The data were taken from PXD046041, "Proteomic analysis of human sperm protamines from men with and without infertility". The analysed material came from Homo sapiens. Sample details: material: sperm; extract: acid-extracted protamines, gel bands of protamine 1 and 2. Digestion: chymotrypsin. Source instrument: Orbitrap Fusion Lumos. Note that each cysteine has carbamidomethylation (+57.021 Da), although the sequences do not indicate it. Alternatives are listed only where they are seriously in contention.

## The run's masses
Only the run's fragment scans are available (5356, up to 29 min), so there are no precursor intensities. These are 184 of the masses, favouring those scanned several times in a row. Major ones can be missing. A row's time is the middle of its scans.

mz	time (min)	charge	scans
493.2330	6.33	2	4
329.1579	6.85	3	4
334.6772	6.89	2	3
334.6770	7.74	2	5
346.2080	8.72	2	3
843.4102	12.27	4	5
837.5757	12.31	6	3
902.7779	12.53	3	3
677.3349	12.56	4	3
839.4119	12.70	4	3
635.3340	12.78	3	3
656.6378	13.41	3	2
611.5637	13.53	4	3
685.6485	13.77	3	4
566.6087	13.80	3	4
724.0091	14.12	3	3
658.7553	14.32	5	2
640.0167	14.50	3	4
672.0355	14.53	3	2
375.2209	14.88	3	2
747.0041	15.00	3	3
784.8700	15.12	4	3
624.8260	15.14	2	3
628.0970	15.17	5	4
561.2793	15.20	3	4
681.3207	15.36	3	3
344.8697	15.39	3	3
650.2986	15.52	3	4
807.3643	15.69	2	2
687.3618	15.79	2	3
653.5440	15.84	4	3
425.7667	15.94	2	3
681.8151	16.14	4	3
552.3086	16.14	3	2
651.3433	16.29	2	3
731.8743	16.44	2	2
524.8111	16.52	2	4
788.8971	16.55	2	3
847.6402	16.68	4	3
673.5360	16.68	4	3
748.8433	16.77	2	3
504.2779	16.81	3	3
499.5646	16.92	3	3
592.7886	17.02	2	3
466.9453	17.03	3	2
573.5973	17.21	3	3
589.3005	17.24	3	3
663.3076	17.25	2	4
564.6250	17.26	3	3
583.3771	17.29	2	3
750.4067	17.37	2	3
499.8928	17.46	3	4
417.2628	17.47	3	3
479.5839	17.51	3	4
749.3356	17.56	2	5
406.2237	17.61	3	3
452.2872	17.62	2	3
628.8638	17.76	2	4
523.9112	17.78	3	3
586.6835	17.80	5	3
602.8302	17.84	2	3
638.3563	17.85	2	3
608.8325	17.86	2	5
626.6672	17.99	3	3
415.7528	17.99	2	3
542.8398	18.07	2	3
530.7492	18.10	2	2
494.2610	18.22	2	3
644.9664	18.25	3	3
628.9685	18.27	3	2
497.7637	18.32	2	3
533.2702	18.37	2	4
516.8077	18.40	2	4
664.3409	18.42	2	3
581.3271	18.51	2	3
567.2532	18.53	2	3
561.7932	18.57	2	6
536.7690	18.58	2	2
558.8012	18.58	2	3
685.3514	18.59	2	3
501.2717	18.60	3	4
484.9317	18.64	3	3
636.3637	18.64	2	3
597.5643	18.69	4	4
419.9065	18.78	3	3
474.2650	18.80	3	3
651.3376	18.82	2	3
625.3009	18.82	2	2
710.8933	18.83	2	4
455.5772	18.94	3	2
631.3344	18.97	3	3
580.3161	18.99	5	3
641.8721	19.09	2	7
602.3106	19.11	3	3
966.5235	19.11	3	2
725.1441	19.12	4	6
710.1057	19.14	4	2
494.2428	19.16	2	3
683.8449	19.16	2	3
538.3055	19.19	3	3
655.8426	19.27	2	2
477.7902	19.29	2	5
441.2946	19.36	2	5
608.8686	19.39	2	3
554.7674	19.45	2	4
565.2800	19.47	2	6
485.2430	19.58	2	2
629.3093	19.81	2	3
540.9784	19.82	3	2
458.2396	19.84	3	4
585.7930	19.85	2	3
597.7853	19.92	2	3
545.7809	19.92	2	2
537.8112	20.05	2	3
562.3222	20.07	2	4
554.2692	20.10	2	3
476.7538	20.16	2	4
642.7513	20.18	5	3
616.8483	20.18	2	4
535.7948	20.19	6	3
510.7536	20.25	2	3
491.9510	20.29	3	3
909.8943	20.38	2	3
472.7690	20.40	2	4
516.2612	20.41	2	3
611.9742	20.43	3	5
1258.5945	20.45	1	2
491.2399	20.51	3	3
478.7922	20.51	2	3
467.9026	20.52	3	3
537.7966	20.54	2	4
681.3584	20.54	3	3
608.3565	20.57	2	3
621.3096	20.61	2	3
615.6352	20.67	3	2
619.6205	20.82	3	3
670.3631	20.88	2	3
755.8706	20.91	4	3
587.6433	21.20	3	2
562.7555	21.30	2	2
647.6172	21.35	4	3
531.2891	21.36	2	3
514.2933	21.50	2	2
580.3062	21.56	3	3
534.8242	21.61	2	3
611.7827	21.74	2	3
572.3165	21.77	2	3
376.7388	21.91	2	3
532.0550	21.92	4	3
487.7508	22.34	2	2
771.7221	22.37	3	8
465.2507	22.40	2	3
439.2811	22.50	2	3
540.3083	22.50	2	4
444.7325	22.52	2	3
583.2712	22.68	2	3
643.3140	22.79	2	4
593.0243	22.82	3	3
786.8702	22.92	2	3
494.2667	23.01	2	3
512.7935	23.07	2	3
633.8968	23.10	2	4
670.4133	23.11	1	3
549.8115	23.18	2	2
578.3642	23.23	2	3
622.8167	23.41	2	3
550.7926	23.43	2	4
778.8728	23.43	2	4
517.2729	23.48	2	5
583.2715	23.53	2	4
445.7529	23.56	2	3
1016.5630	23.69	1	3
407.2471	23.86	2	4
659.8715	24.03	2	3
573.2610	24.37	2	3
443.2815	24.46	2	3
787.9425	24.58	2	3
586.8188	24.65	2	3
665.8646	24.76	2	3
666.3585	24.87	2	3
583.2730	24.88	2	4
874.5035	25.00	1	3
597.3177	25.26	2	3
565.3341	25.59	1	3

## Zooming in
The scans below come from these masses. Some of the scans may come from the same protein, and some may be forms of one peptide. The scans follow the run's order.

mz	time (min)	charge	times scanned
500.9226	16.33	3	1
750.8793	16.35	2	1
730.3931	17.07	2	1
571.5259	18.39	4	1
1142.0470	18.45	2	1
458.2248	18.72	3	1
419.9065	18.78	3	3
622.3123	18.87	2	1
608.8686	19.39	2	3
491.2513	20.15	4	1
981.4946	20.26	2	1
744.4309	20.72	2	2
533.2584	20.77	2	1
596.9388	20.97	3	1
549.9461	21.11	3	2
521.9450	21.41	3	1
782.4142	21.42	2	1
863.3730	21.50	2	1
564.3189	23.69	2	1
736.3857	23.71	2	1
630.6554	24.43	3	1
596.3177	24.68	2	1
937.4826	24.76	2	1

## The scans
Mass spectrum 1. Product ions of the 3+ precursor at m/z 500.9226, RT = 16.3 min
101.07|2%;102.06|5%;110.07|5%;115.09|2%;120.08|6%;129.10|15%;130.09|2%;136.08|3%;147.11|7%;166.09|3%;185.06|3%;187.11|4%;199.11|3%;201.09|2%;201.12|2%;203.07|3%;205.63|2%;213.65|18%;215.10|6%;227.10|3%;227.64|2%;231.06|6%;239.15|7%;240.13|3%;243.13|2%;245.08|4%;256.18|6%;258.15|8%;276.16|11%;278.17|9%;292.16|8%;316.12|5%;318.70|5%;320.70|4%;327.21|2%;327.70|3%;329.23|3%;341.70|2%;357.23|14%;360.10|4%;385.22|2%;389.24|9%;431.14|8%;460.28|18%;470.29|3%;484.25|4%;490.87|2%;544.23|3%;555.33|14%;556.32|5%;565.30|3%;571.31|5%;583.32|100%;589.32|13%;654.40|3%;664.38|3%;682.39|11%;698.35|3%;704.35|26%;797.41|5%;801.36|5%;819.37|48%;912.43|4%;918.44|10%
Fragment annotation: y1 +K (147.11), y2 +E (276.16), y3 +L (389.24), y4 +A (460.28), y5 +E (589.32), y6 +D (704.35), y7 +D (819.37), y8 +V (918.44), b2 +VR (256.18), b3 +T (357.23), b4++ +P (227.64), b5 +E (583.32), b5++ (292.16), b6 +V (682.39), b6++ (341.70), b7 +D (797.41), y1-H2O (129.10), y1-NH3 (130.09), y2-H2O (258.15), y5-H2O (571.31), y7-H2O (801.36), b2-NH3 (239.15), b6-H2O (664.38), a3 (329.23), a5 (555.33), a6 (654.40), int(VD-CO) (187.11), int(TP) (199.11), int(EA) (201.09), int(DD-CO) (203.07), int(VD) (215.10), int(PE) (227.10), int(DD) (231.06), int(LE) (243.13), int(DE) (245.08), int(DEA) (316.12), int(DDE) (360.10), int(DDEA) (431.14), int(RTPE) (484.25), imm E (102.06)
Ranking:
  VRTPEVDDEALEK | confident, 99%

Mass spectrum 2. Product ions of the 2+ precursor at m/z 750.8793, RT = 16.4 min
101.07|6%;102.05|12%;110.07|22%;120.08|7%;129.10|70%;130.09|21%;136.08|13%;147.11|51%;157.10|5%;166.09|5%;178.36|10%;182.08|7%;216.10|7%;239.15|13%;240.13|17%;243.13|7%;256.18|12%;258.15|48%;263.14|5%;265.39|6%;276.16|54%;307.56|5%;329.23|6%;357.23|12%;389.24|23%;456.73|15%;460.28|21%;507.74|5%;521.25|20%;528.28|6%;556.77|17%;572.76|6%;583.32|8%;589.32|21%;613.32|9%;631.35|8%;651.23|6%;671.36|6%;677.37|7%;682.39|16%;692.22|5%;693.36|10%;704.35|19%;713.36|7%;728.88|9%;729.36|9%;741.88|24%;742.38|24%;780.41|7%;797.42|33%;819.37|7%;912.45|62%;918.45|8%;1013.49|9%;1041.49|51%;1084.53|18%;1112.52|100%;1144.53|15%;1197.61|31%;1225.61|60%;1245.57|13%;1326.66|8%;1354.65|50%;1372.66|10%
The same neutral mass as scan 1, in a different charge state and at about the same time. The peaks in common include scan 1's y1, y2, y3, y4, y5, y6, y7 and y8.
Fragment annotation: y1 +K (147.11), y2 +E (276.16), y3 +L (389.24), y4 +A (460.28), y5 +E (589.32), y6 +D (704.35), y7 +D (819.37), y8 +V (918.45), y10 +PE (1144.53), y10++ (572.76), y11 +T (1245.57), b2 +VR (256.18), b3 +T (357.23), b5 +PE (583.32), b6 +V (682.39), b7 +D (797.42), b8 +D (912.45), b8++ (456.73), b9 +E (1041.49), b9++ (521.25), b10 +A (1112.52), b10++ (556.77), b11 +L (1225.61), b11++ (613.32), b12 +E (1354.65), y1-H2O (129.10), y1-NH3 (130.09), y2-H2O (258.15), b2-NH3 (239.15), a3 (329.23), a9 (1013.49), a10 (1084.53), a11 (1197.61), a12 (1326.66), precursor-H2O++ (741.88), precursor-NH3++ (742.38), int(LE) (243.13), imm E (102.05)
Ranking:
  VRTPEVDDEALEK | confident, 99%

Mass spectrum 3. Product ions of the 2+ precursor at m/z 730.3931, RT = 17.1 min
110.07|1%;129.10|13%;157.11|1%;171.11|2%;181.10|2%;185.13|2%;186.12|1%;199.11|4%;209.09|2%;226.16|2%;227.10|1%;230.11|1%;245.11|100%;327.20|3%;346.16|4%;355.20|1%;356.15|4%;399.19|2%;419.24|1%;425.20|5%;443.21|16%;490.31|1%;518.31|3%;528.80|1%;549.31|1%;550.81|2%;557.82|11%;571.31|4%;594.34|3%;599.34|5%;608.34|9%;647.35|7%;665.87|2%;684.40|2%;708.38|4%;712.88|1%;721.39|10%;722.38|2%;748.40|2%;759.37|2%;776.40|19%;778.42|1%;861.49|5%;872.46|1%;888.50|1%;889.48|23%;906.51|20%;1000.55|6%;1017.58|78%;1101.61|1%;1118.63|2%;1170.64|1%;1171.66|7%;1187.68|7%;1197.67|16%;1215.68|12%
Fragment annotation: y2 +PE (245.11), y3 +T (346.16), y4 +P (443.21), y5 +K (571.31), y6 +L (684.40), b3 +RVY (419.24), b4 +V (518.31), b5 +E (647.35), b6 +E (776.40), b7 +L (889.48), b8 +K (1017.58), b9++ +P (557.82), b10 +T (1215.68), b10++ (608.34), y2-H2O (227.10), y4-H2O (425.20), b6-NH3 (759.37), b7-NH3 (872.46), b8-NH3 (1000.55), b9-NH3++ (549.31), b10-H2O (1197.67), b10-H2O++ (599.34), a4 (490.31), a6 (748.40), a7 (861.49), a10 (1187.68), precursor-H2O++ (721.39), int(PT-CO) (171.11), int(PT-H2O) (181.10), int(PT) (199.11), int(KP) (226.16), int(KPT) (327.20)
Ranking:
  RVYVEELKPTPE | confident, 99%

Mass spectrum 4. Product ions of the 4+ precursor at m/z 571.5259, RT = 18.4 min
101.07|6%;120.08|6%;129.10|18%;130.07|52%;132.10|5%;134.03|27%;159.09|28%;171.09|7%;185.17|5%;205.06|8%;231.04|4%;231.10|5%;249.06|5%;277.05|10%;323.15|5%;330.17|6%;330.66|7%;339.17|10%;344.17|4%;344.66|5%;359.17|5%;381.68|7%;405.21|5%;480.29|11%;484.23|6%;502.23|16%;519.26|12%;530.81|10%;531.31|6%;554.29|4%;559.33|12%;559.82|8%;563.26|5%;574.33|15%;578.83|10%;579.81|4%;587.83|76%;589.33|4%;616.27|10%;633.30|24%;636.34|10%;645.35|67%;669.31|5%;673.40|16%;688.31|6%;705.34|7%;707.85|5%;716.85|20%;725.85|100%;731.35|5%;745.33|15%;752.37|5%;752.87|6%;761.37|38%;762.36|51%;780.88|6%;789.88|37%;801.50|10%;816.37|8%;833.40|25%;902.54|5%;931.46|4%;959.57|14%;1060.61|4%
Fragment annotation: y1 +L (132.10), y5 (574.33), y6 +V (673.40), y7 +K (801.50), y8 +T (902.54), y9 +G (959.57), y9++ (480.29), y10 +T (1060.61), y10++ (530.81), y11++ +G (559.33), y12++ +G (587.83), y13++ +D (645.35), b3 +KFE (405.21), b4 +N (519.26), b5 +W (705.34), b6 +G (762.36), b6++ (381.68), b7 +A (833.40), y12-H2O++ (578.83), y13-H2O++ (636.34), y14-NH3++ (716.85), y15-NH3++ (752.37), y16-NH3++ (780.88), b4-NH3 (502.23), b5-NH3 (688.31), b5-H2O++ (344.17), b5-NH3++ (344.66), b6-NH3 (745.33), b7-NH3 (816.37), precursor+++ (761.37), imm Q (101.07), imm F (120.08), imm W (159.09), y15-NH3++ 13C (752.87)
Ranking:
  KFENWGACDGGTGTKVRQGTL selected as M+1 | fairly confident, 90%

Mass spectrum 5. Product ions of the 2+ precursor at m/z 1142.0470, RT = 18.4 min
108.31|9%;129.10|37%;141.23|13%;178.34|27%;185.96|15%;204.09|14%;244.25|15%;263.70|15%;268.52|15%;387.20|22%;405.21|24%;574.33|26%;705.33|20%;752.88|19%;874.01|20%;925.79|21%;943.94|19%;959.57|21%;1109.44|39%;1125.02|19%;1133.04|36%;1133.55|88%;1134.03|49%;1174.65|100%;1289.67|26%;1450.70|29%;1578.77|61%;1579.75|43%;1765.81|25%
Fragment annotation: y5 (574.33), y9 (959.57), y12 +GGT (1174.65), y13 +D (1289.67), b3 +KFE (405.21), b9 (1109.44), b3-H2O (387.20), precursor-H2O++ (1133.04), precursor-NH3++ (1133.55)
Ranking:
  KFEN[+0.9840]WGACDGGTGTKVRQGTL | leaning, 80%
  KFENWGACDGGTGTKVRQGTL selected as M+1 | doubtful, 10%
Deamidation and a 13C precursor both add about 1 Da.

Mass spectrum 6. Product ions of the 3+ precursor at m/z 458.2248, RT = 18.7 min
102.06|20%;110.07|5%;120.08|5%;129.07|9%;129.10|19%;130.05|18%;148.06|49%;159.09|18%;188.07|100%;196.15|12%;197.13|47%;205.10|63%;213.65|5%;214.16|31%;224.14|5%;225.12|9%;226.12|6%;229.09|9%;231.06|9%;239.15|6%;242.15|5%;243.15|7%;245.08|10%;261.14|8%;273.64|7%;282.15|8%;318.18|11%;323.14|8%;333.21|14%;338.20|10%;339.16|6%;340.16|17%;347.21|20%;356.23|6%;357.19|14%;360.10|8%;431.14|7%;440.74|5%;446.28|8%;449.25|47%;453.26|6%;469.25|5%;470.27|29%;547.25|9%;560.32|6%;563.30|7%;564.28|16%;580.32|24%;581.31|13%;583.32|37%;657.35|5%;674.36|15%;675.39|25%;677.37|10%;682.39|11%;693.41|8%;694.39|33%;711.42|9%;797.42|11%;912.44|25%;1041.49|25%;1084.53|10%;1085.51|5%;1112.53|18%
Relative to scan 2, this peptide measures about 128.09 Da lighter. The peaks in common include that scan's b5, b6, b7, b8, b9 and b10. Moved by the same mass: scan 2's y2 to 148.06 (y1 here), y3 to 261.14 (y2 here).
Fragment annotation: y1 +E (148.06), y2 +L (261.14), b5 (583.32), b6 +V (682.39), b7 +D (797.42), b8 +D (912.44), b9 +E (1041.49), b10 +A (1112.53), y1-H2O (130.05), b2-NH3 (239.15), a10 (1084.53), int(DDE) (360.10), int(DDEA) (431.14), imm E (102.06)
Ranking:
  VRTPEVDDEALE | confident, 99%

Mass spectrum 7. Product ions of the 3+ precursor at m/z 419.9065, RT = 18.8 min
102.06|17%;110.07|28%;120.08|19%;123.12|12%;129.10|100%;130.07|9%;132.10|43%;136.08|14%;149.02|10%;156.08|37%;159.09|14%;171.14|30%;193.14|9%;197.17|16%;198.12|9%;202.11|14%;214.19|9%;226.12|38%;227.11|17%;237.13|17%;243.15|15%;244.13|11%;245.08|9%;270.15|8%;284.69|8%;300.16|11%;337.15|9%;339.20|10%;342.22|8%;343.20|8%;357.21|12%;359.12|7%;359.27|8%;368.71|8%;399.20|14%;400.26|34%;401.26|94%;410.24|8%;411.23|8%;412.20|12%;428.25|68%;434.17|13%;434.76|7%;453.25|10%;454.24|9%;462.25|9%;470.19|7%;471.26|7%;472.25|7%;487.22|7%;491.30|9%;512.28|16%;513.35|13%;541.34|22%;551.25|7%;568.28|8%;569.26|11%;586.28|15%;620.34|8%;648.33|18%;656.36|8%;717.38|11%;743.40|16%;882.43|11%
Fragment annotation: y1 +L (132.10), y3 +KV (359.27), y6 +N[+0.9840]EN (717.38), b3 +KID (357.21), b4 +A (428.25), b5 +L (541.34), b6 +N[+0.9840] (656.36), b3-H2O (339.20), b4-H2O (410.24), b8-NH3 (882.43), a2 (214.19), a4 (400.26), int(IDA) (300.16), int(NKV) (342.22), int(N[+0.9840]EN) (359.12), int(ENKV) (471.26), int(N[+0.9840]ENK) (487.22), imm E (102.06)
Ranking:
  KIDALN[+0.9840]ENKVL | fairly confident, 85%
  KIDALNEN[+0.9840]KVL | doubtful, 10%
Positional isomers that this scan does not fully resolve.

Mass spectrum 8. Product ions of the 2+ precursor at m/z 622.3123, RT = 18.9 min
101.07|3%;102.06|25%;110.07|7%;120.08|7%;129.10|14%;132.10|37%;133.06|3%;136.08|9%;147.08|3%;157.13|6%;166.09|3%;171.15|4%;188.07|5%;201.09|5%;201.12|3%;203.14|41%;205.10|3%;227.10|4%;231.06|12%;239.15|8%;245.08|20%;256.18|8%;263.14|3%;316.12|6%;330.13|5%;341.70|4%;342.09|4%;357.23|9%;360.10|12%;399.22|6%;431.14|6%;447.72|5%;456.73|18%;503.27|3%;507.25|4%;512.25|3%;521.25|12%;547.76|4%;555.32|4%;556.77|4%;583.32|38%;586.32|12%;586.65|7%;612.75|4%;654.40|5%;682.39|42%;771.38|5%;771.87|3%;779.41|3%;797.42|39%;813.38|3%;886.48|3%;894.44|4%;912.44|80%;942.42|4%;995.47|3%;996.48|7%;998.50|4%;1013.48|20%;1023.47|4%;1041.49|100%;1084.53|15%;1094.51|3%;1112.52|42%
Relative to scan 6, this peptide measures about 129.04 Da lighter. Shared peaks include scan 6's b5, b6, b7, b8, b9 and b10. Shifted by that mass: that scan's y2 to 132.10 (y1 here).
Fragment annotation: y1 +L (132.10), y2 +A (203.14), b2 +VR (256.18), b3 +T (357.23), b5 +PE (583.32), b6 +V (682.39), b6++ (341.70), b7 +D (797.42), b7++ (399.22), b8 +D (912.44), b8++ (456.73), b9 +E (1041.49), b9++ (521.25), b10 +A (1112.52), b10++ (556.77), b2-NH3 (239.15), b7-H2O (779.41), b8-H2O (894.44), b8-H2O++ (447.72), b9-H2O (1023.47), b9-H2O++ (512.25), b10-H2O (1094.51), b10-H2O++ (547.76), a6 (654.40), a10 (1084.53), int(EA) (201.09), int(PE) (227.10), int(DD) (231.06), int(DE) (245.08), int(DEA) (316.12), int(VDD) (330.13), int(DDE-H2O) (342.09), int(DDE) (360.10), int(DDEA) (431.14), imm E (102.06)
Ranking:
  VRTPEVDDEAL | confident, 99%

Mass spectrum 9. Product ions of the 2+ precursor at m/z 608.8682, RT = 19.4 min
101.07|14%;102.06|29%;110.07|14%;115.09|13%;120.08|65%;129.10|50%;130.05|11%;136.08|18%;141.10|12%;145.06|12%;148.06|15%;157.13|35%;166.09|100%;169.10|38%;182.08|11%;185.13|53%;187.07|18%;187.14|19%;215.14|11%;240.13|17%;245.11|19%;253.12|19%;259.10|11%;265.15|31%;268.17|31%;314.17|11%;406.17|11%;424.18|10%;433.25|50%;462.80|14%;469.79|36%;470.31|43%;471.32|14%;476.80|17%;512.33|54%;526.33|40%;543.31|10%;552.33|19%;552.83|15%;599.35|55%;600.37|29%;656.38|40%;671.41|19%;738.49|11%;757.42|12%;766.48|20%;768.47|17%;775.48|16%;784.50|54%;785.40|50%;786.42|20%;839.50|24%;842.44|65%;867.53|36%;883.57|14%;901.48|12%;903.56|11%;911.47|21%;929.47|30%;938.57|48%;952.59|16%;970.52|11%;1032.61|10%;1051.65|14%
Fragment annotation: y1 +F (166.09), y2 +V (265.15), y4 +PA (433.25), y7 +TKI (775.48), y8 +K (903.56), y9 +E (1032.61), y10++ +A (552.33), b2 +IA (185.13), b3 +E (314.17), b5 +KT (543.31), b6 +K (671.41), b7 +I (784.50), b9 +PA (952.59), b9++ (476.80), b10 +V (1051.65), b10++ (526.33), b7-H2O (766.48), a2 (157.13), int(PAV) (268.17), imm E (102.06), imm F (120.08)
Ranking:
  IAEKTKIPAVF | confident, 99%

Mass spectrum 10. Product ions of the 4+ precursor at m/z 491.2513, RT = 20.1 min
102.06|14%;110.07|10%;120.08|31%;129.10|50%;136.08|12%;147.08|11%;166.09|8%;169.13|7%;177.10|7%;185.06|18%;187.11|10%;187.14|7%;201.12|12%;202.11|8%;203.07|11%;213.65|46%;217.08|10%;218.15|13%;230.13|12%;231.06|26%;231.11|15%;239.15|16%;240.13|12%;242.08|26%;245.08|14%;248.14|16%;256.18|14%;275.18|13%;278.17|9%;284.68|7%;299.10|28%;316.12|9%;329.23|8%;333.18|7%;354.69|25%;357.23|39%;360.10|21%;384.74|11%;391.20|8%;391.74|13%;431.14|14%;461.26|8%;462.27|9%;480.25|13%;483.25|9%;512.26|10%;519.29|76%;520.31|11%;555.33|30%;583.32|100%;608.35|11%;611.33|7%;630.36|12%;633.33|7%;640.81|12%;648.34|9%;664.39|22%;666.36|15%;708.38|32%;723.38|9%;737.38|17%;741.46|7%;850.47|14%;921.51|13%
Relative to scan 1, this peptide measures about 461.23 Da heavier. Shared peaks include that scan's b2, b3 and b5. Shifted by that mass: scan 1's y1 to 608.35 (y5 here), y2 to 737.38 (y6 here), y3 to 850.47 (y7 here), y4 to 921.51 (y8 here).
Fragment annotation: y2 +KA (218.15), y3 +D (333.18), y4 +F (480.25), y5 +K (608.35), y6 +E (737.38), y7 +L (850.47), y8 +A (921.51), y8++ (461.26), y11++ +DDE (640.81), b2 +VR (256.18), b3 +T (357.23), b5 +PE (583.32), y2-NH3 (201.12), b2-NH3 (239.15), a3 (329.23), a5 (555.33), int(DEA) (316.12), int(DDE) (360.10), int(KFD) (391.20), int(DDEA) (431.14), int(KFDK) (519.29), imm E (102.06), imm F (120.08)
Ranking:
  VRTPEVDDEALEKFDKA | confident, 99%

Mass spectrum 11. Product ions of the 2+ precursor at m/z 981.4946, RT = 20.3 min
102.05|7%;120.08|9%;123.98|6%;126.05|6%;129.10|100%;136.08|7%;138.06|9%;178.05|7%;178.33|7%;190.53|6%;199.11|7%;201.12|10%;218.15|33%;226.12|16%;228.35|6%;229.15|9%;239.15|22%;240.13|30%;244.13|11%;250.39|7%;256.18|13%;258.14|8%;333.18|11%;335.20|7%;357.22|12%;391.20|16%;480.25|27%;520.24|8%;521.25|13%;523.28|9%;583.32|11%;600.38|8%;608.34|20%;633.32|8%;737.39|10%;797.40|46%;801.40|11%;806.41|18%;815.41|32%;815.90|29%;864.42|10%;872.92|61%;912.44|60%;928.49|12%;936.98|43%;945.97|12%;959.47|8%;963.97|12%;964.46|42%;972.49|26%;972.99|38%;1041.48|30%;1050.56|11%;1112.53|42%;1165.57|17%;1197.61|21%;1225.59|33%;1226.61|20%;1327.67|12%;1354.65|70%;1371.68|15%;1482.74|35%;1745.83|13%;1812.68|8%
The same neutral mass as scan 10, at another charge and at about the same time. Recurring here: scan 10's b2, b3, b5, y2, y3, y4, y5 and y6.
Fragment annotation: y2 +KA (218.15), y3 +D (333.18), y4 +F (480.25), y5 +K (608.34), y6 +E (737.39), y9 +EAL (1050.56), y10 +D (1165.57), b2 +VR (256.18), b3 +T (357.22), b5 +PE (583.32), b8 +VDD (912.44), b9 +E (1041.48), b9++ (521.25), b10 +A (1112.53), b11 +L (1225.59), b12 +E (1354.65), b13 +K (1482.74), b14++ +F (815.41), b15++ +D (872.92), b16++ +K (936.98), y2-NH3 (201.12), b2-NH3 (239.15), b14-H2O++ (806.41), b15-NH3++ (864.42), a11 (1197.61), precursor-H2O++ (972.49), precursor-NH3++ (972.99), int(TP) (199.11), int(EK-H2O) (240.13), int(DK) (244.13), int(EK) (258.14), int(KFD) (391.20), int(EKFD) (520.24), imm E (102.05), imm F (120.08)
Ranking:
  VRTPEVDDEALEKFDKA | confident, 99%

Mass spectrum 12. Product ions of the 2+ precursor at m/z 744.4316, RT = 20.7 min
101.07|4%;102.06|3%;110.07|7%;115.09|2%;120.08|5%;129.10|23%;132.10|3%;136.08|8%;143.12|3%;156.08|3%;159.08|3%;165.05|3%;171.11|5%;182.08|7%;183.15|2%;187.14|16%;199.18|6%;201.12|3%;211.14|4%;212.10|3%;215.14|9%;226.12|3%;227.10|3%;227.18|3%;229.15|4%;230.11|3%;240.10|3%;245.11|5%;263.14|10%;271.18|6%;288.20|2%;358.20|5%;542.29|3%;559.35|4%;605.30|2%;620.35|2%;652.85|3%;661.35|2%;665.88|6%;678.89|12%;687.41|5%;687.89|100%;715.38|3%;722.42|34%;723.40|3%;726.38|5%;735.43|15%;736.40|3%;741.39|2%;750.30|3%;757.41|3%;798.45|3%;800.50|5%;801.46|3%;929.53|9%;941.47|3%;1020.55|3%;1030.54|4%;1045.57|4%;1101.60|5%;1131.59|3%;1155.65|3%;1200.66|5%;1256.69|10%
Fragment annotation: y1 +L (132.10), y2 +R (288.20), y5 +TAV (559.35), y6 +Q (687.41), y7 +I (800.50), y8 +E (929.53), b2 +TI (215.14), b7 (801.46), b9 +QT (1030.54), b10 +A (1101.60), b11 +V (1200.66), b12++ +R (678.89), y2-NH3 (271.18), y10-NH3 (1155.65), y11-NH3 (1256.69), b5-NH3 (542.29), a2 (187.14), precursor-H2O++ (735.43), imm Q (101.07), imm E (102.06)
Ranking:
  TITSREIQTAVRL | confident, 99%

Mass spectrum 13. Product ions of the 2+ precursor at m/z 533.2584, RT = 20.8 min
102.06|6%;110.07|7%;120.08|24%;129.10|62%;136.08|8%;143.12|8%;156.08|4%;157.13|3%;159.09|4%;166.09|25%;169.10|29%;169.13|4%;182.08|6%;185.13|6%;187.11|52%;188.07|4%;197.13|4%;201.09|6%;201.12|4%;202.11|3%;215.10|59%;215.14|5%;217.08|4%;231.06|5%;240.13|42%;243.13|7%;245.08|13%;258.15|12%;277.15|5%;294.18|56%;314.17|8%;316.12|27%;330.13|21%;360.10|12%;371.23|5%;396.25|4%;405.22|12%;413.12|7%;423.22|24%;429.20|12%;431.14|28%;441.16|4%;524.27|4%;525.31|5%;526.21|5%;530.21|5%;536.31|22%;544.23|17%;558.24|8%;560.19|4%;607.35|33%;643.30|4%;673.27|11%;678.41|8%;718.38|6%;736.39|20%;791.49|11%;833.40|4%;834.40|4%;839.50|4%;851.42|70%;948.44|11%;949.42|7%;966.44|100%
Fragment annotation: y1 +F (166.09), y2 +K (294.18), y3 +E (423.22), y4 +L (536.31), y5 +A (607.35), y6 +E (736.39), y7 +D (851.42), y8 +D (966.44), b2 +VD (215.10), b3 +D (330.13), b5 +EA (530.21), b6 +L (643.30), y2-NH3 (277.15), y3-H2O (405.22), y6-H2O (718.38), y7-H2O (833.40), y8-H2O (948.44), y8-NH3 (949.42), b4-H2O (441.16), a2 (187.11), int(AL-CO) (157.13), int(AL) (185.13), int(EA) (201.09), int(DE-CO) (217.08), int(DD) (231.06), int(EK-H2O) (240.13), int(LE) (243.13), int(DE) (245.08), int(EK) (258.15), int(EAL) (314.17), int(DEA) (316.12), int(DDE) (360.10), int(LEK) (371.23), int(DEAL) (429.20), int(DDEA) (431.14), imm E (102.06), imm F (120.08), y7-H2O 13C (834.40)
Ranking:
  VDDEALEKF | confident, 99%

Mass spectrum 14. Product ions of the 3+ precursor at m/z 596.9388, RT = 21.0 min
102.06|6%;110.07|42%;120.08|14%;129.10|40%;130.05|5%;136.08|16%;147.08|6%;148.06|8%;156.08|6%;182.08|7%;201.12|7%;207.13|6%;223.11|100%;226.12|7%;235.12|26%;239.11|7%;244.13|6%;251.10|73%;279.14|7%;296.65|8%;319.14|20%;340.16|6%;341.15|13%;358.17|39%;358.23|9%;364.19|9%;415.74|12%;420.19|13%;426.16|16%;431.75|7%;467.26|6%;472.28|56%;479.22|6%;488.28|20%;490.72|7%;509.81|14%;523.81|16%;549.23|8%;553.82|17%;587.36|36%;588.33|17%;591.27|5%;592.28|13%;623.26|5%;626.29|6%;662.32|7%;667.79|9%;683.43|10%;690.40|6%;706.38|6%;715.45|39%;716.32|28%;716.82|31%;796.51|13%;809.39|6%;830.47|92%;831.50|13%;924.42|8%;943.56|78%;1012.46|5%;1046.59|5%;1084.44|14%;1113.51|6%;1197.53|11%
Fragment annotation: y1 +Y (182.08), y2 +H (319.14), y3 +T (420.19), y4 +E (549.23), y5 +I (662.32), y6 +F (809.39), y7 +D (924.42), y8 +C (1084.44), y9 +L (1197.53), y10++ +H (667.79), y11++ +P (716.32), b3 +KND (358.17), b5 +PH (592.28), b5++ (296.65), b8++ +LCD (490.72), b2-NH3 (226.12), b3-H2O (340.16), b3-NH3 (341.15), precursor-NH3+++ (591.27), int(PHLCD) (623.26), imm E (102.06), imm H (110.07), imm F (120.08), imm Y (136.08), y11++ 13C (716.82)
Ranking:
  KNDPHLCDFIETHY | confident, 99%

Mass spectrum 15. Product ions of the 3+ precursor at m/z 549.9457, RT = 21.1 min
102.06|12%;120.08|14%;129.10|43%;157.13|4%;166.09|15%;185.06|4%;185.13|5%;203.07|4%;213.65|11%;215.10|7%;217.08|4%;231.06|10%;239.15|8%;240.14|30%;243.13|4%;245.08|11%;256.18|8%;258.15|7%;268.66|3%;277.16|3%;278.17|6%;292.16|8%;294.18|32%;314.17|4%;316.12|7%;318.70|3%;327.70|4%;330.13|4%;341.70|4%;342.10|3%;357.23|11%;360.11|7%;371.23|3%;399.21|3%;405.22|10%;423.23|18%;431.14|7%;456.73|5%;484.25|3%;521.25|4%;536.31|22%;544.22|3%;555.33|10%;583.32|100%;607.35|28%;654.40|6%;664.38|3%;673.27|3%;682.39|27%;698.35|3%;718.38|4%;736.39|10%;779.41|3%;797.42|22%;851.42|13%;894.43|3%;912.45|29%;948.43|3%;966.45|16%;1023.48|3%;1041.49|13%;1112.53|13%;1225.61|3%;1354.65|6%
Against scan 1, this peptide measures about 147.07 Da heavier. The peaks in common include that scan's b2, b3, b5, b5++, b6, b6++ and b7. Moved by the same mass: that scan's y1 to 294.18 (y2 here), y2 to 423.23 (y3 here), y3 to 536.31 (y4 here), y4 to 607.35 (y5 here), y5 to 736.39 (y6 here).
Fragment annotation: y1 +F (166.09), y2 +K (294.18), y3 +E (423.23), y4 +L (536.31), y4++ (268.66), y5 +A (607.35), y6 +E (736.39), y7 +D (851.42), y8 +D (966.45), b2 +VR (256.18), b3 +T (357.23), b5 +PE (583.32), b5++ (292.16), b6 +V (682.39), b6++ (341.70), b7 +D (797.42), b7++ (399.21), b8 +D (912.45), b8++ (456.73), b9 +E (1041.49), b9++ (521.25), b10 +A (1112.53), b11 +L (1225.61), b12 +E (1354.65), y2-NH3 (277.16), y3-H2O (405.22), y6-H2O (718.38), y8-H2O (948.43), b2-NH3 (239.15), b6-H2O (664.38), b7-H2O (779.41), b8-H2O (894.43), b9-H2O (1023.48), a5 (555.33), a6 (654.40), int(AL-CO) (157.13), int(AL) (185.13), int(DD-CO) (203.07), int(VD) (215.10), int(DE-CO) (217.08), int(DD) (231.06), int(EK-H2O) (240.14), int(LE) (243.13), int(DE) (245.08), int(EK) (258.15), int(EAL) (314.17), int(DEA) (316.12), int(VDD) (330.13), int(DDE-H2O) (342.10), int(DDE) (360.11), int(LEK) (371.23), int(DDEA) (431.14), int(RTPE) (484.25), imm E (102.06), imm F (120.08)
Ranking:
  VRTPEVDDEALEKF | confident, 99%

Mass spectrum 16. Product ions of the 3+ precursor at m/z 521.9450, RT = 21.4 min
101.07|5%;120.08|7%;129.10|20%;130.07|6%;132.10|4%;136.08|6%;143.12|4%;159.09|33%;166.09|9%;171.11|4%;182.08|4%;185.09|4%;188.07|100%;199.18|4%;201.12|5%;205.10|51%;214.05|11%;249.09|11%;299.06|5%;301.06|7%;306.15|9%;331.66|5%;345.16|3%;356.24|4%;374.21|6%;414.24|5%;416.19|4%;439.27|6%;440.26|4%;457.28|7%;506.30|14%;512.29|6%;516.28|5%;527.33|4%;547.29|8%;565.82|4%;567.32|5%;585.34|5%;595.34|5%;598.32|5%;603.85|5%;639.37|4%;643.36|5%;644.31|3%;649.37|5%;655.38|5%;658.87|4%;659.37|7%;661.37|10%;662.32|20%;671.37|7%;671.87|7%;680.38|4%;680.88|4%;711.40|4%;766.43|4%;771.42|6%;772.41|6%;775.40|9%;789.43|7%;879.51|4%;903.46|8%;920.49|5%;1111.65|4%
Fragment annotation: y1 +W (205.10), y2 +T (306.15), y6 (661.37), y7 +Q (789.43), b2 +TM[+15.9949] (249.09), b5 +KGL (547.29), b6 +D (662.32), b6++ (331.66), b7 +I (775.40), b8 +Q (903.46), b9++ +K (516.28), b10++ +V (565.82), b13++ +AGT (680.38), y3-H2O (345.16), y6-H2O (643.36), y7-H2O (771.42), y7-NH3 (772.41), y12-H2O++ (649.37), b2-CH4SO (185.09), b4-H2O (416.19), b6-CH4SO (598.32), b6-H2O (644.31), b7-CH4SO (711.40), b13-H2O++ (671.37), b13-NH3++ (671.87), int(GL-CO) (143.12), int(GL) (171.11), int(KGLD) (414.24), imm Q (101.07), imm W (159.09), b13++ 13C (680.88)
Ranking:
  TM[+15.9949]KGLDIQKVAGTW | confident, 99%

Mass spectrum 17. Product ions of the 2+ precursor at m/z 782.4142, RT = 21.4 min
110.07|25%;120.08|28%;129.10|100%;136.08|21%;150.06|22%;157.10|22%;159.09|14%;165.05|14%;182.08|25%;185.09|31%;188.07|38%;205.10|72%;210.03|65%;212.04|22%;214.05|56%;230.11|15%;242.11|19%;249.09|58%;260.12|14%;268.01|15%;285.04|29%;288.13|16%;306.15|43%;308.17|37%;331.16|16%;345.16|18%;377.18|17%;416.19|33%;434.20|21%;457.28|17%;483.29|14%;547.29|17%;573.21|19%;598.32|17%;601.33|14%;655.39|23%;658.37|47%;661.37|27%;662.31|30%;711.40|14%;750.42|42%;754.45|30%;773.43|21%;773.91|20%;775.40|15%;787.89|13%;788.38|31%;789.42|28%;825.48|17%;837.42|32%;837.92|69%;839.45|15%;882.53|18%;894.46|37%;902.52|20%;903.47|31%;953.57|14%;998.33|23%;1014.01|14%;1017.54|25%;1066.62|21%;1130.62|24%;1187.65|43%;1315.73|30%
The same neutral mass as scan 16, at another charge and at about the same time. Recurring here: that scan's b5, b6, b7, b8, y1, y2, y6 and y7.
Fragment annotation: y1 +W (205.10), y2 +T (306.15), y6 (661.37), y7 +Q (789.42), y8 +I (902.52), y9 +D (1017.54), y11 +GL (1187.65), y12 +K (1315.73), y12++ (658.37), b2 +TM[+15.9949] (249.09), b3 +K (377.18), b4 +G (434.20), b5 +L (547.29), b6 +D (662.31), b7 +I (775.40), b8 +Q (903.47), b10 +KV (1130.62), b11++ +A (601.33), y2-H2O (288.13), y3-H2O (345.16), b2-CH4SO (185.09), b4-H2O (416.19), b5-CH4SO (483.29), b6-CH4SO (598.32), b7-CH4SO (711.40), b10-CH4SO (1066.62), precursor-CH4SO++ (750.42), precursor-NH3++ (773.91), int(AGT) (230.11), imm W (159.09)
Ranking:
  TM[+15.9949]KGLDIQKVAGTW | confident, 99%

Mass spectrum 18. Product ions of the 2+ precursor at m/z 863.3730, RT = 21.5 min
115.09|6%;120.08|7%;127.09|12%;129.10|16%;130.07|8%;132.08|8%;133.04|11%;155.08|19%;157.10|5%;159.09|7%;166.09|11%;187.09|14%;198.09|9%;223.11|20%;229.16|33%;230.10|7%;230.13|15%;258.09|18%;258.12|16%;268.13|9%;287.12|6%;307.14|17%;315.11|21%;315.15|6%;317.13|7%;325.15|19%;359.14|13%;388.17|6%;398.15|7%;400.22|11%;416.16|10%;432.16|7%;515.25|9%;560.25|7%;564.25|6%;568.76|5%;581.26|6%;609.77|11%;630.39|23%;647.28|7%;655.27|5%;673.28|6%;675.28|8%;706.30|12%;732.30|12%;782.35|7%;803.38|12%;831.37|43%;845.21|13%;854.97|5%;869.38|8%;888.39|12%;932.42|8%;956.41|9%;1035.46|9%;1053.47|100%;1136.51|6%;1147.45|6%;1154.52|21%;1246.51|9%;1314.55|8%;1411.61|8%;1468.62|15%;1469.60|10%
Fragment annotation: y1 +F (166.09), y2 +G (223.11), y7 (782.35), y8 +S (869.38), y9 +S (956.41), y10 +P (1053.47), y11 +T (1154.52), y12 +C (1314.55), y13++ +P (706.30), y14 +G (1468.62), b2 +AW (258.12), b3 +G (315.15), b6 +PCT (673.28), y10-H2O (1035.46), y11-H2O (1136.51), y11-H2O++ (568.76), b6-H2O (655.27), a2 (230.13), int(GPC) (315.11), int(CGV) (317.13), int(PCT) (359.14), int(PSSK) (400.22), int(DCGV) (432.16), int(PSSKD) (515.25), int(PSSKDC) (675.28), imm F (120.08), imm C(cam) (133.04), imm W (159.09)
Ranking:
  AWGPCTPSSKDCGVGF | confident, 99%

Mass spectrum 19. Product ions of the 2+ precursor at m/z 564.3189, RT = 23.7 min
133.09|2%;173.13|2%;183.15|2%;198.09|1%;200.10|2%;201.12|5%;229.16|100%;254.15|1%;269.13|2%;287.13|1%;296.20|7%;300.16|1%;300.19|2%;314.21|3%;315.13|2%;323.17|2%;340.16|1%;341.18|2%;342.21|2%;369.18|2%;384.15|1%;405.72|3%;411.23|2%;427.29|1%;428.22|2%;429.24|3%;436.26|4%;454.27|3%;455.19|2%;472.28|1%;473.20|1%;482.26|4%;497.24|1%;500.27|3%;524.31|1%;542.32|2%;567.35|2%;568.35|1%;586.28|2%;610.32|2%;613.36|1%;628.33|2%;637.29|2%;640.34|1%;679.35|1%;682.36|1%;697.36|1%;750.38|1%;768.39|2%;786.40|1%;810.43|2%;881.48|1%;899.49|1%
Fragment annotation: y2 +PL (229.16), y3 +A (300.19), b2 +IS (201.12), b3 +L (314.21), b4 +L (427.29), b5 +D (542.32), b6 +A (613.36), b9 +QSA (899.49), b3-H2O (296.20), b5-H2O (524.31), b8-H2O (810.43), b9-H2O (881.48), a2 (173.13), int(AQ) (200.10), int(AQS-H2O) (269.13), int(AQS) (287.13), int(LDA) (300.16), int(DAQ) (315.13), int(LLD) (342.21), int(LDAQ) (428.22), int(SLLD) (429.24)
Ranking:
  ISLLDAQSAPL | confident, 99%

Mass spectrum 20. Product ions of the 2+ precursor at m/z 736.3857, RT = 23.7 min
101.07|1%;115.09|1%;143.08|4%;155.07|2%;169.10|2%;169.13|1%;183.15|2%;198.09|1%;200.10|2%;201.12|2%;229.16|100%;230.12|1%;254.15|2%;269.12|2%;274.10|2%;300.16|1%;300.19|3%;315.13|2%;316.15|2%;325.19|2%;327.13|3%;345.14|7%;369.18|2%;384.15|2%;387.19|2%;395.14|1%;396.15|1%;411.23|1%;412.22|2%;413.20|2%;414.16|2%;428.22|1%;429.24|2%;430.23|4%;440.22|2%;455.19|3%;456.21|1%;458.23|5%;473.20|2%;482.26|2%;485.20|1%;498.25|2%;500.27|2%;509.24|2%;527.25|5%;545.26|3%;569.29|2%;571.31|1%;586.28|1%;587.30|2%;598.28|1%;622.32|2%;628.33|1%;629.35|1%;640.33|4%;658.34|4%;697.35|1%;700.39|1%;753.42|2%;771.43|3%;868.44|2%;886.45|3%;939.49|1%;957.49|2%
Relative to scan 19, the neutral mass is about 344.13 Da heavier. Recurring here: that scan's y2 and y3. Moved by the same mass: that scan's b2 to 545.26 (b6 here), b3 to 658.34 (b7 here), b4 to 771.43 (b8 here), b5 to 886.45 (b9 here), b6 to 957.49 (b10 here).
Fragment annotation: y2 +PL (229.16), y3 +A (300.19), b2 +AA (143.08), b3 +S (230.12), b4 +D (345.14), b5 +I (458.23), b6 +S (545.26), b7 +L (658.34), b8 +L (771.43), b9 +D (886.45), b10 +A (957.49), y5-NH3 (498.25), y6-NH3 (569.29), b4-H2O (327.13), b5-H2O (440.22), b6-H2O (527.25), b7-H2O (640.33), b8-H2O (753.42), b9-H2O (868.44), b10-H2O (939.49), a2 (115.09), a5 (430.23), int(AP) (169.10), int(AQ) (200.10), int(IS) (201.12), int(ASD) (274.10), int(LDA) (300.16), int(DAQ) (315.13), int(SDI) (316.15), int(ASDI) (387.19), int(DISL) (429.24), imm Q (101.07)
Ranking:
  AASDISLLDAQSAPL | confident, 99%

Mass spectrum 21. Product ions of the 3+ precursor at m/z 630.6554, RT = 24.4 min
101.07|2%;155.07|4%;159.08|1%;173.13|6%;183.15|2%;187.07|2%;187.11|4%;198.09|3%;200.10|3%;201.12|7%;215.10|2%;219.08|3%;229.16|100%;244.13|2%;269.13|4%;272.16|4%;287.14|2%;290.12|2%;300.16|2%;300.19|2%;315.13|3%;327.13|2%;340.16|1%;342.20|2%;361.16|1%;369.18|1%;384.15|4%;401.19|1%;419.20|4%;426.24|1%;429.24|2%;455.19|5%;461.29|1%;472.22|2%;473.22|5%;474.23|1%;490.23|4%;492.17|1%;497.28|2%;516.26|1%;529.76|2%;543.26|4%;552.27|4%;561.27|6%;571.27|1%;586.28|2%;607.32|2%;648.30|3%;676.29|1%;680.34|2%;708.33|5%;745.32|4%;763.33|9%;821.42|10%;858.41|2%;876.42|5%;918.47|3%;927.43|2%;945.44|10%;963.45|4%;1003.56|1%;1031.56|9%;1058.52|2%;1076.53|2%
Relative to scan 20, this peptide measures about 418.19 Da heavier. Recurring here: that scan's y2 and y3. Shifted by that mass: scan 20's b2 to 561.27 (b6 here), b3 to 648.30 (b7 here), b4 to 763.33 (b8 here), b5 to 876.42 (b9 here), b6 to 963.45 (b10 here).
Fragment annotation: y2 +PL (229.16), y3 +A (300.19), b2 +SL (201.12), b3 +A (272.16), b4 +M[+15.9949] (419.20), b5 +A (490.23), b6 +A (561.27), b7 +S (648.30), b8 +D (763.33), b9 +I (876.42), b10 +S (963.45), b11 +L (1076.53), b4-H2O (401.19), b5-CH4SO (426.24), b5-H2O (472.22), b6-H2O (543.26), b8-H2O (745.32), b9-H2O (858.41), b10-H2O (945.44), b11-H2O (1058.52), a2 (173.13), int(AS) (159.08), int(DA) (187.07), int(AQ) (200.10), int(AM[+15.9949]) (219.08), int(AQS-H2O) (269.13), int(AQS) (287.14), int(AM[+15.9949]A) (290.12), int(LDA) (300.16), int(DAQ) (315.13), int(LLD) (342.20), int(AM[+15.9949]AA) (361.16), int(DISL) (429.24), imm Q (101.07)
Ranking:
  SLAM[+15.9949]AASDISLLDAQSAPL | confident, 99%

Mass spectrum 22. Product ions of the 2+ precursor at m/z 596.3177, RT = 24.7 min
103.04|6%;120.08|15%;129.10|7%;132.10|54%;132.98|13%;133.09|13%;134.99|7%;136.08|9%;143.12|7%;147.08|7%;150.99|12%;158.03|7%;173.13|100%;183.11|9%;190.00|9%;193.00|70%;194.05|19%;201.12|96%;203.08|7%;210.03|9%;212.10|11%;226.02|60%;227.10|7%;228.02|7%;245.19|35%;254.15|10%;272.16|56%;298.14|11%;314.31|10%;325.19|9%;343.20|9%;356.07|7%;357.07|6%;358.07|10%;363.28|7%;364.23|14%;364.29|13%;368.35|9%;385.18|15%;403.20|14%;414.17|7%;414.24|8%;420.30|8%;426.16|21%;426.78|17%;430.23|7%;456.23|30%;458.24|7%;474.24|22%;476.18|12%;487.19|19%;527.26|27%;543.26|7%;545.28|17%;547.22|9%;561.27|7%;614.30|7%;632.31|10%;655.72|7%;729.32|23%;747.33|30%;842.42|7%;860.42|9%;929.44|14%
Fragment annotation: y1 +L (132.10), y2 +L (245.19), b2 +SL (201.12), b3 +A (272.16), b4 +M (403.20), b5 +A (474.24), b6 +A (545.28), b7 +S (632.31), b8 +D (747.33), b9 +I (860.42), b2-H2O (183.11), b3-H2O (254.15), b5-H2O (456.23), b6-H2O (527.26), b7-H2O (614.30), b8-H2O (729.32), b9-H2O (842.42), b10-H2O (929.44), a2 (173.13), int(AM) (203.08)
Ranking:
  SLAMAASDISLL | confident, 99%

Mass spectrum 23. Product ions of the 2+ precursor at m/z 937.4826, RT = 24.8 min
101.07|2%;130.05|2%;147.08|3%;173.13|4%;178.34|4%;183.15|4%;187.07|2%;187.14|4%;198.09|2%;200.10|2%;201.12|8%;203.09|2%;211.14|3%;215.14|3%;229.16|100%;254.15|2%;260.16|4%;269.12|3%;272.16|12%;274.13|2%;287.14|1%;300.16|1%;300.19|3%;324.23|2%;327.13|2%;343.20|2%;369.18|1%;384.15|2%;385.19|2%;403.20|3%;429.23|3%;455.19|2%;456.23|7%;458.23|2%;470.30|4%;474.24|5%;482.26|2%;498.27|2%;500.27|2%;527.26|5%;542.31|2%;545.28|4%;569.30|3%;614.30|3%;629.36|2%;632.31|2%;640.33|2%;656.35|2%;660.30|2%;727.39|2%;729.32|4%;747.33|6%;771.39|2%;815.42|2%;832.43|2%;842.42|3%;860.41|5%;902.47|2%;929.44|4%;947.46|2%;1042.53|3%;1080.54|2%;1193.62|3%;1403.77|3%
Relative to scan 21, this peptide measures about 15.99 Da lighter. Shared peaks include that scan's b2, b3, y2 and y3. Moved by the same mass: scan 21's b4 to 403.20, b5 to 474.24, b6 to 545.28, b7 to 632.31, b8 to 747.33.
Fragment annotation: y2 +PL (229.16), y3 +A (300.19), b2 +SL (201.12), b3 +A (272.16), b4 +M (403.20), b5 +A (474.24), b6 +A (545.28), b7 +S (632.31), b8 +D (747.33), b9 +I (860.41), b10 +S (947.46), y2-H2O (211.14), y6-NH3 (569.30), b3-H2O (254.15), b4-H2O (385.19), b5-H2O (456.23), b6-H2O (527.26), b7-H2O (614.30), b8-H2O (729.32), b9-H2O (842.42), b10-H2O (929.44), b11-H2O (1042.53), a2 (173.13), int(DA) (187.07), int(AQ) (200.10), int(AM) (203.09), int(AQS-H2O) (269.12), int(AMA) (274.13), int(AQS) (287.14), int(LDA) (300.16), int(DISL) (429.23), imm Q (101.07)
Ranking:
  SLAMAASDISLLDAQSAPL | confident, 99%

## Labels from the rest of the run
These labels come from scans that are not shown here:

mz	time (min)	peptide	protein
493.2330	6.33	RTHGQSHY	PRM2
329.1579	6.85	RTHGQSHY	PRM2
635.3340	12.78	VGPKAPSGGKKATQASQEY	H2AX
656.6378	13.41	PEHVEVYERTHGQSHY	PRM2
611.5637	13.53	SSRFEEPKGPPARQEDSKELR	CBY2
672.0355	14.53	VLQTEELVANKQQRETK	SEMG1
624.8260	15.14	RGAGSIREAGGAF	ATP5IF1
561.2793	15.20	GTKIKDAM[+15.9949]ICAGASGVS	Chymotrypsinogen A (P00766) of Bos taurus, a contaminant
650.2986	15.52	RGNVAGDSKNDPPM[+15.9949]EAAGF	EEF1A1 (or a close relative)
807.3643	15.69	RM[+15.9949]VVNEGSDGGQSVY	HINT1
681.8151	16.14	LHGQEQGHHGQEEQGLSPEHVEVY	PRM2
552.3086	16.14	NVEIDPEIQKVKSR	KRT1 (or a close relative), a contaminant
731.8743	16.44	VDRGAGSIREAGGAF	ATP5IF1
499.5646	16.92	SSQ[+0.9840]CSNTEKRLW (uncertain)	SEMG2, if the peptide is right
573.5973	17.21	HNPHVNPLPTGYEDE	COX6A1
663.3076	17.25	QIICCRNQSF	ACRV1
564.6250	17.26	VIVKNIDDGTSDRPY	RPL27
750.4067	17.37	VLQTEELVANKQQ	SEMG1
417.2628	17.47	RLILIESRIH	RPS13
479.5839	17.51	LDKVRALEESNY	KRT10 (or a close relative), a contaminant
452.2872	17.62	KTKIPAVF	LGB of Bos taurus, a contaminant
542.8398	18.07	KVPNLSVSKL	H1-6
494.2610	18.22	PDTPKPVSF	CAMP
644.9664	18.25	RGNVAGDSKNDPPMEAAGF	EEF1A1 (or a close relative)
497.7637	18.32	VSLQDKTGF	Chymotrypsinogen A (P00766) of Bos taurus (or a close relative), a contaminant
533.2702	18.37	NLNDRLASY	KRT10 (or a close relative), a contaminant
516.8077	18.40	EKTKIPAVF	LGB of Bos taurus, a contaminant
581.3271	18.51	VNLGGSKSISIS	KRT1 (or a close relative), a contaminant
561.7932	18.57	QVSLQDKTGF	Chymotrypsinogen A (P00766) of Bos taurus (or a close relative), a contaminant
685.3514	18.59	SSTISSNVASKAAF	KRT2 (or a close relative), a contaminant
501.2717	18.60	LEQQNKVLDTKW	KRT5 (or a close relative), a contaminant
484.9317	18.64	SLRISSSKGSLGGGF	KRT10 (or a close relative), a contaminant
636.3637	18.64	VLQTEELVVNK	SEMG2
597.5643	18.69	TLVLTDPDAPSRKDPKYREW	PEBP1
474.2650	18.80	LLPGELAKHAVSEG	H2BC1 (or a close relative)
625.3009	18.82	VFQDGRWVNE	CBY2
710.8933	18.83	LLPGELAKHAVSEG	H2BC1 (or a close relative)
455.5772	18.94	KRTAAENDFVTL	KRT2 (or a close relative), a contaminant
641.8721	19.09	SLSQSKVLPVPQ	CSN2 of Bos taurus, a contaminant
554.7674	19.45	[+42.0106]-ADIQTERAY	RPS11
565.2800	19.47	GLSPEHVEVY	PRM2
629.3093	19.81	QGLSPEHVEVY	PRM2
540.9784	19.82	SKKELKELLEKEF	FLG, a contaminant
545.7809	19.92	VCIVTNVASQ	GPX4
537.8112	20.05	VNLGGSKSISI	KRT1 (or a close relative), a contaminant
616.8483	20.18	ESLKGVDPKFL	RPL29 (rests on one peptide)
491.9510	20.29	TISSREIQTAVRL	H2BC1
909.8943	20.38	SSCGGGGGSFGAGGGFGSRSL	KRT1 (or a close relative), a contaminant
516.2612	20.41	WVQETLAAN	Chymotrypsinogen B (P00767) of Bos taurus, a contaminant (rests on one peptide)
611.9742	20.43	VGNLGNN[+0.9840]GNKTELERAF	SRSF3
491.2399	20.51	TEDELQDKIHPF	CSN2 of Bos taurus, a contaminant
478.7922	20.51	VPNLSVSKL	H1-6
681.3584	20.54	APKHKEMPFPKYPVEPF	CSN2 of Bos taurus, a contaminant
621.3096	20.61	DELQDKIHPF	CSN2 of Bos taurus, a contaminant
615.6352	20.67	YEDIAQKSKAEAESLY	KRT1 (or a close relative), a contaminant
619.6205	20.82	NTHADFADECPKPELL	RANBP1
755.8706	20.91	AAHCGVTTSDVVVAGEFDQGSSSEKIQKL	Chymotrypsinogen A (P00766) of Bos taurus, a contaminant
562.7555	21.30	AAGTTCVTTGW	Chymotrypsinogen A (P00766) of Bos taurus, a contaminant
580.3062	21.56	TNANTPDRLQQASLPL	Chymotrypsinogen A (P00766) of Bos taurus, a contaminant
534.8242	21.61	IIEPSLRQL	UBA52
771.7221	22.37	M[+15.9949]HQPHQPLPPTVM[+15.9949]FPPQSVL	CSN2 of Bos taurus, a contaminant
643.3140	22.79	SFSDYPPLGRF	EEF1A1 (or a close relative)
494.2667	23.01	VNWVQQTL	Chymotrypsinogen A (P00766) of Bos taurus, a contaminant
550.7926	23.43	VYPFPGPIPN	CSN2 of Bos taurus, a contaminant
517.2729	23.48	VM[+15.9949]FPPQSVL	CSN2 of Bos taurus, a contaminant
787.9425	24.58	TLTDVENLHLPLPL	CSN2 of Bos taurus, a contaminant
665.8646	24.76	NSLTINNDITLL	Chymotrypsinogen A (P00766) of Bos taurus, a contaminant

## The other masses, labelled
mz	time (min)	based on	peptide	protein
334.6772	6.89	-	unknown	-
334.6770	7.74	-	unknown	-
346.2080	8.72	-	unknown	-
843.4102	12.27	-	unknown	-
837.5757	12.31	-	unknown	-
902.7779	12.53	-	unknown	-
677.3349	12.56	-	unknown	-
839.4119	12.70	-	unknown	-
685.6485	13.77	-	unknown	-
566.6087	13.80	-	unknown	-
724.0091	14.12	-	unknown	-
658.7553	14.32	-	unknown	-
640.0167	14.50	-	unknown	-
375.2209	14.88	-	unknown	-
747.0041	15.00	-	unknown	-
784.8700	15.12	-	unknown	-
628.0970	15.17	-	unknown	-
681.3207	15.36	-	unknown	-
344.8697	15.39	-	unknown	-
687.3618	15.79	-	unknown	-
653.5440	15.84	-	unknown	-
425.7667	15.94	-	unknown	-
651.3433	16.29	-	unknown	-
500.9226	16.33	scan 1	VRTPEVDDEALEK	LGB of Bos taurus, a contaminant
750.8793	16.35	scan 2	VRTPEVDDEALEK	LGB of Bos taurus, a contaminant
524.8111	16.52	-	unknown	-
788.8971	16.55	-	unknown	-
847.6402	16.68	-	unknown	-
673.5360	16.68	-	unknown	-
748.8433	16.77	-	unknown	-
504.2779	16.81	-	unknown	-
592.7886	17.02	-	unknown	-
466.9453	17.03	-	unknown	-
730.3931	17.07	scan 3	RVYVEELKPTPE	LGB of Bos taurus, a contaminant
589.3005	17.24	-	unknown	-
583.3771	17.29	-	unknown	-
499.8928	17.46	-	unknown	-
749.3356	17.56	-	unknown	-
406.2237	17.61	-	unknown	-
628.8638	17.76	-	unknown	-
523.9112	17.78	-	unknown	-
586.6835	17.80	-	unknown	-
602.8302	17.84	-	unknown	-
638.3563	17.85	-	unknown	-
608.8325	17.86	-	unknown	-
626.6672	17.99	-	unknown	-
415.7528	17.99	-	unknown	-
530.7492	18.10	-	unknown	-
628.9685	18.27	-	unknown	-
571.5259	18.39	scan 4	KFENWGACDGGTGTKVRQGTL selected as M+1	MDK
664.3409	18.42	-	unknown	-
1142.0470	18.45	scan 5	KFEN[+0.9840]WGACDGGTGTKVRQGTL (uncertain)	MDK
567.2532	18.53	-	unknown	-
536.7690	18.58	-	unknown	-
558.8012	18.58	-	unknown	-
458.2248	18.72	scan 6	VRTPEVDDEALE	LGB of Bos taurus, a contaminant
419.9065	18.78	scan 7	KIDALN[+0.9840]ENKVL (site uncertain)	LGB of Bos taurus, a contaminant
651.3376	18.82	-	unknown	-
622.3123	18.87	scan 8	VRTPEVDDEAL	LGB of Bos taurus, a contaminant
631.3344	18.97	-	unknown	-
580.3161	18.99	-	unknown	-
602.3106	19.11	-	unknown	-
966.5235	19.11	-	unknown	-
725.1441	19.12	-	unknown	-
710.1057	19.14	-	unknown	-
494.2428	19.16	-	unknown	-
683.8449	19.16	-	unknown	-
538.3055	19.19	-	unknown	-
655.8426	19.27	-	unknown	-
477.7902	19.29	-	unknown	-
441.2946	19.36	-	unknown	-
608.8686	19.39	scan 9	IAEKTKIPAVF	LGB of Bos taurus, a contaminant
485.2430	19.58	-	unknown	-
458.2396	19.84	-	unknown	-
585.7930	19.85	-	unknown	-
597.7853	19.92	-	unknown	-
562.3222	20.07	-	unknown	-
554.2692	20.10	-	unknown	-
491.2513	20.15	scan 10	VRTPEVDDEALEKFDKA	LGB of Bos taurus, a contaminant
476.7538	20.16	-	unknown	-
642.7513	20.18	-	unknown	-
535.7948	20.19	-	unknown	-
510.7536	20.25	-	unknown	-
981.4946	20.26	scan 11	VRTPEVDDEALEKFDKA	LGB of Bos taurus, a contaminant
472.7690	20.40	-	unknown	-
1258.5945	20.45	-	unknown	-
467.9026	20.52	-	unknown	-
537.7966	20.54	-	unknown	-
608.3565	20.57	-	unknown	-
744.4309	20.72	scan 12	TITSREIQTAVRL	H2BC13 (or a close relative)
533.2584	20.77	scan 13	VDDEALEKF	LGB of Bos taurus, a contaminant
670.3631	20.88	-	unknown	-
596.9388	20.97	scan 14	KNDPHLCDFIETHY	FTH1
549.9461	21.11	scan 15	VRTPEVDDEALEKF	LGB of Bos taurus, a contaminant
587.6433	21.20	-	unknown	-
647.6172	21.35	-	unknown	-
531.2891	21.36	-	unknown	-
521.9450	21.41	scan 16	TM[+15.9949]KGLDIQKVAGTW	LGB of Bos taurus, a contaminant
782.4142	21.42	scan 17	TM[+15.9949]KGLDIQKVAGTW	LGB of Bos taurus, a contaminant
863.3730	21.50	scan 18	AWGPCTPSSKDCGVGF	MDK
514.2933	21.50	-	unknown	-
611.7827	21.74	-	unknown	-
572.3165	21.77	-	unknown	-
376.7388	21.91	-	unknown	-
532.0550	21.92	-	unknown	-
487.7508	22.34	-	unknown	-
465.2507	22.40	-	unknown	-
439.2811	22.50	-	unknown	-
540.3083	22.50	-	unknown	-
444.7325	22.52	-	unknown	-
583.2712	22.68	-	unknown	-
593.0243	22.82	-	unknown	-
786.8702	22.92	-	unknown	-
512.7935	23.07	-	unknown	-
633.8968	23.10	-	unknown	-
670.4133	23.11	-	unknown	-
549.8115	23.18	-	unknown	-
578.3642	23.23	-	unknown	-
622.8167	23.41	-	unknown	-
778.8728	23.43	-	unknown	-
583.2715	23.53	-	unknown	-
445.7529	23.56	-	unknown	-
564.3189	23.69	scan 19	ISLLDAQSAPL	LGB of Bos taurus, a contaminant
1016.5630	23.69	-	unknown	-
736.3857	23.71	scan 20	AASDISLLDAQSAPL	LGB of Bos taurus, a contaminant
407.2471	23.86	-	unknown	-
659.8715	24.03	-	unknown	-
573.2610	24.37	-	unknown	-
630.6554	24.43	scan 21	SLAM[+15.9949]AASDISLLDAQSAPL	LGB of Bos taurus, a contaminant
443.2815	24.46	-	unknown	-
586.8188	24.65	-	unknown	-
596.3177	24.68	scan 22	SLAMAASDISLL	LGB of Bos taurus, a contaminant
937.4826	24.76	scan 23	SLAMAASDISLLDAQSAPL	LGB of Bos taurus, a contaminant
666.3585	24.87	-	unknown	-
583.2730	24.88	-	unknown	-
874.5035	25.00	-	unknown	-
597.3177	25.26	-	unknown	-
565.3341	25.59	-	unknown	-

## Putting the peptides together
- Scans 1, 2, 3, 6, 7, 8, 9, 10, 11, 13, 15, 16, 17, 19, 20, 21, 22 and 23: 14 peptides of Beta-lactoglobulin (LGB, P02754, Bos taurus), a common contaminant. These scans cover residues 22-35, 37-67, 88-109 and 139-155 of its 178 residues.
- Scans 4, 5 and 18: 2 peptides of Midkine (MDK, P21741). These scans cover residues 41-56 and 87-107 of its 143 residues.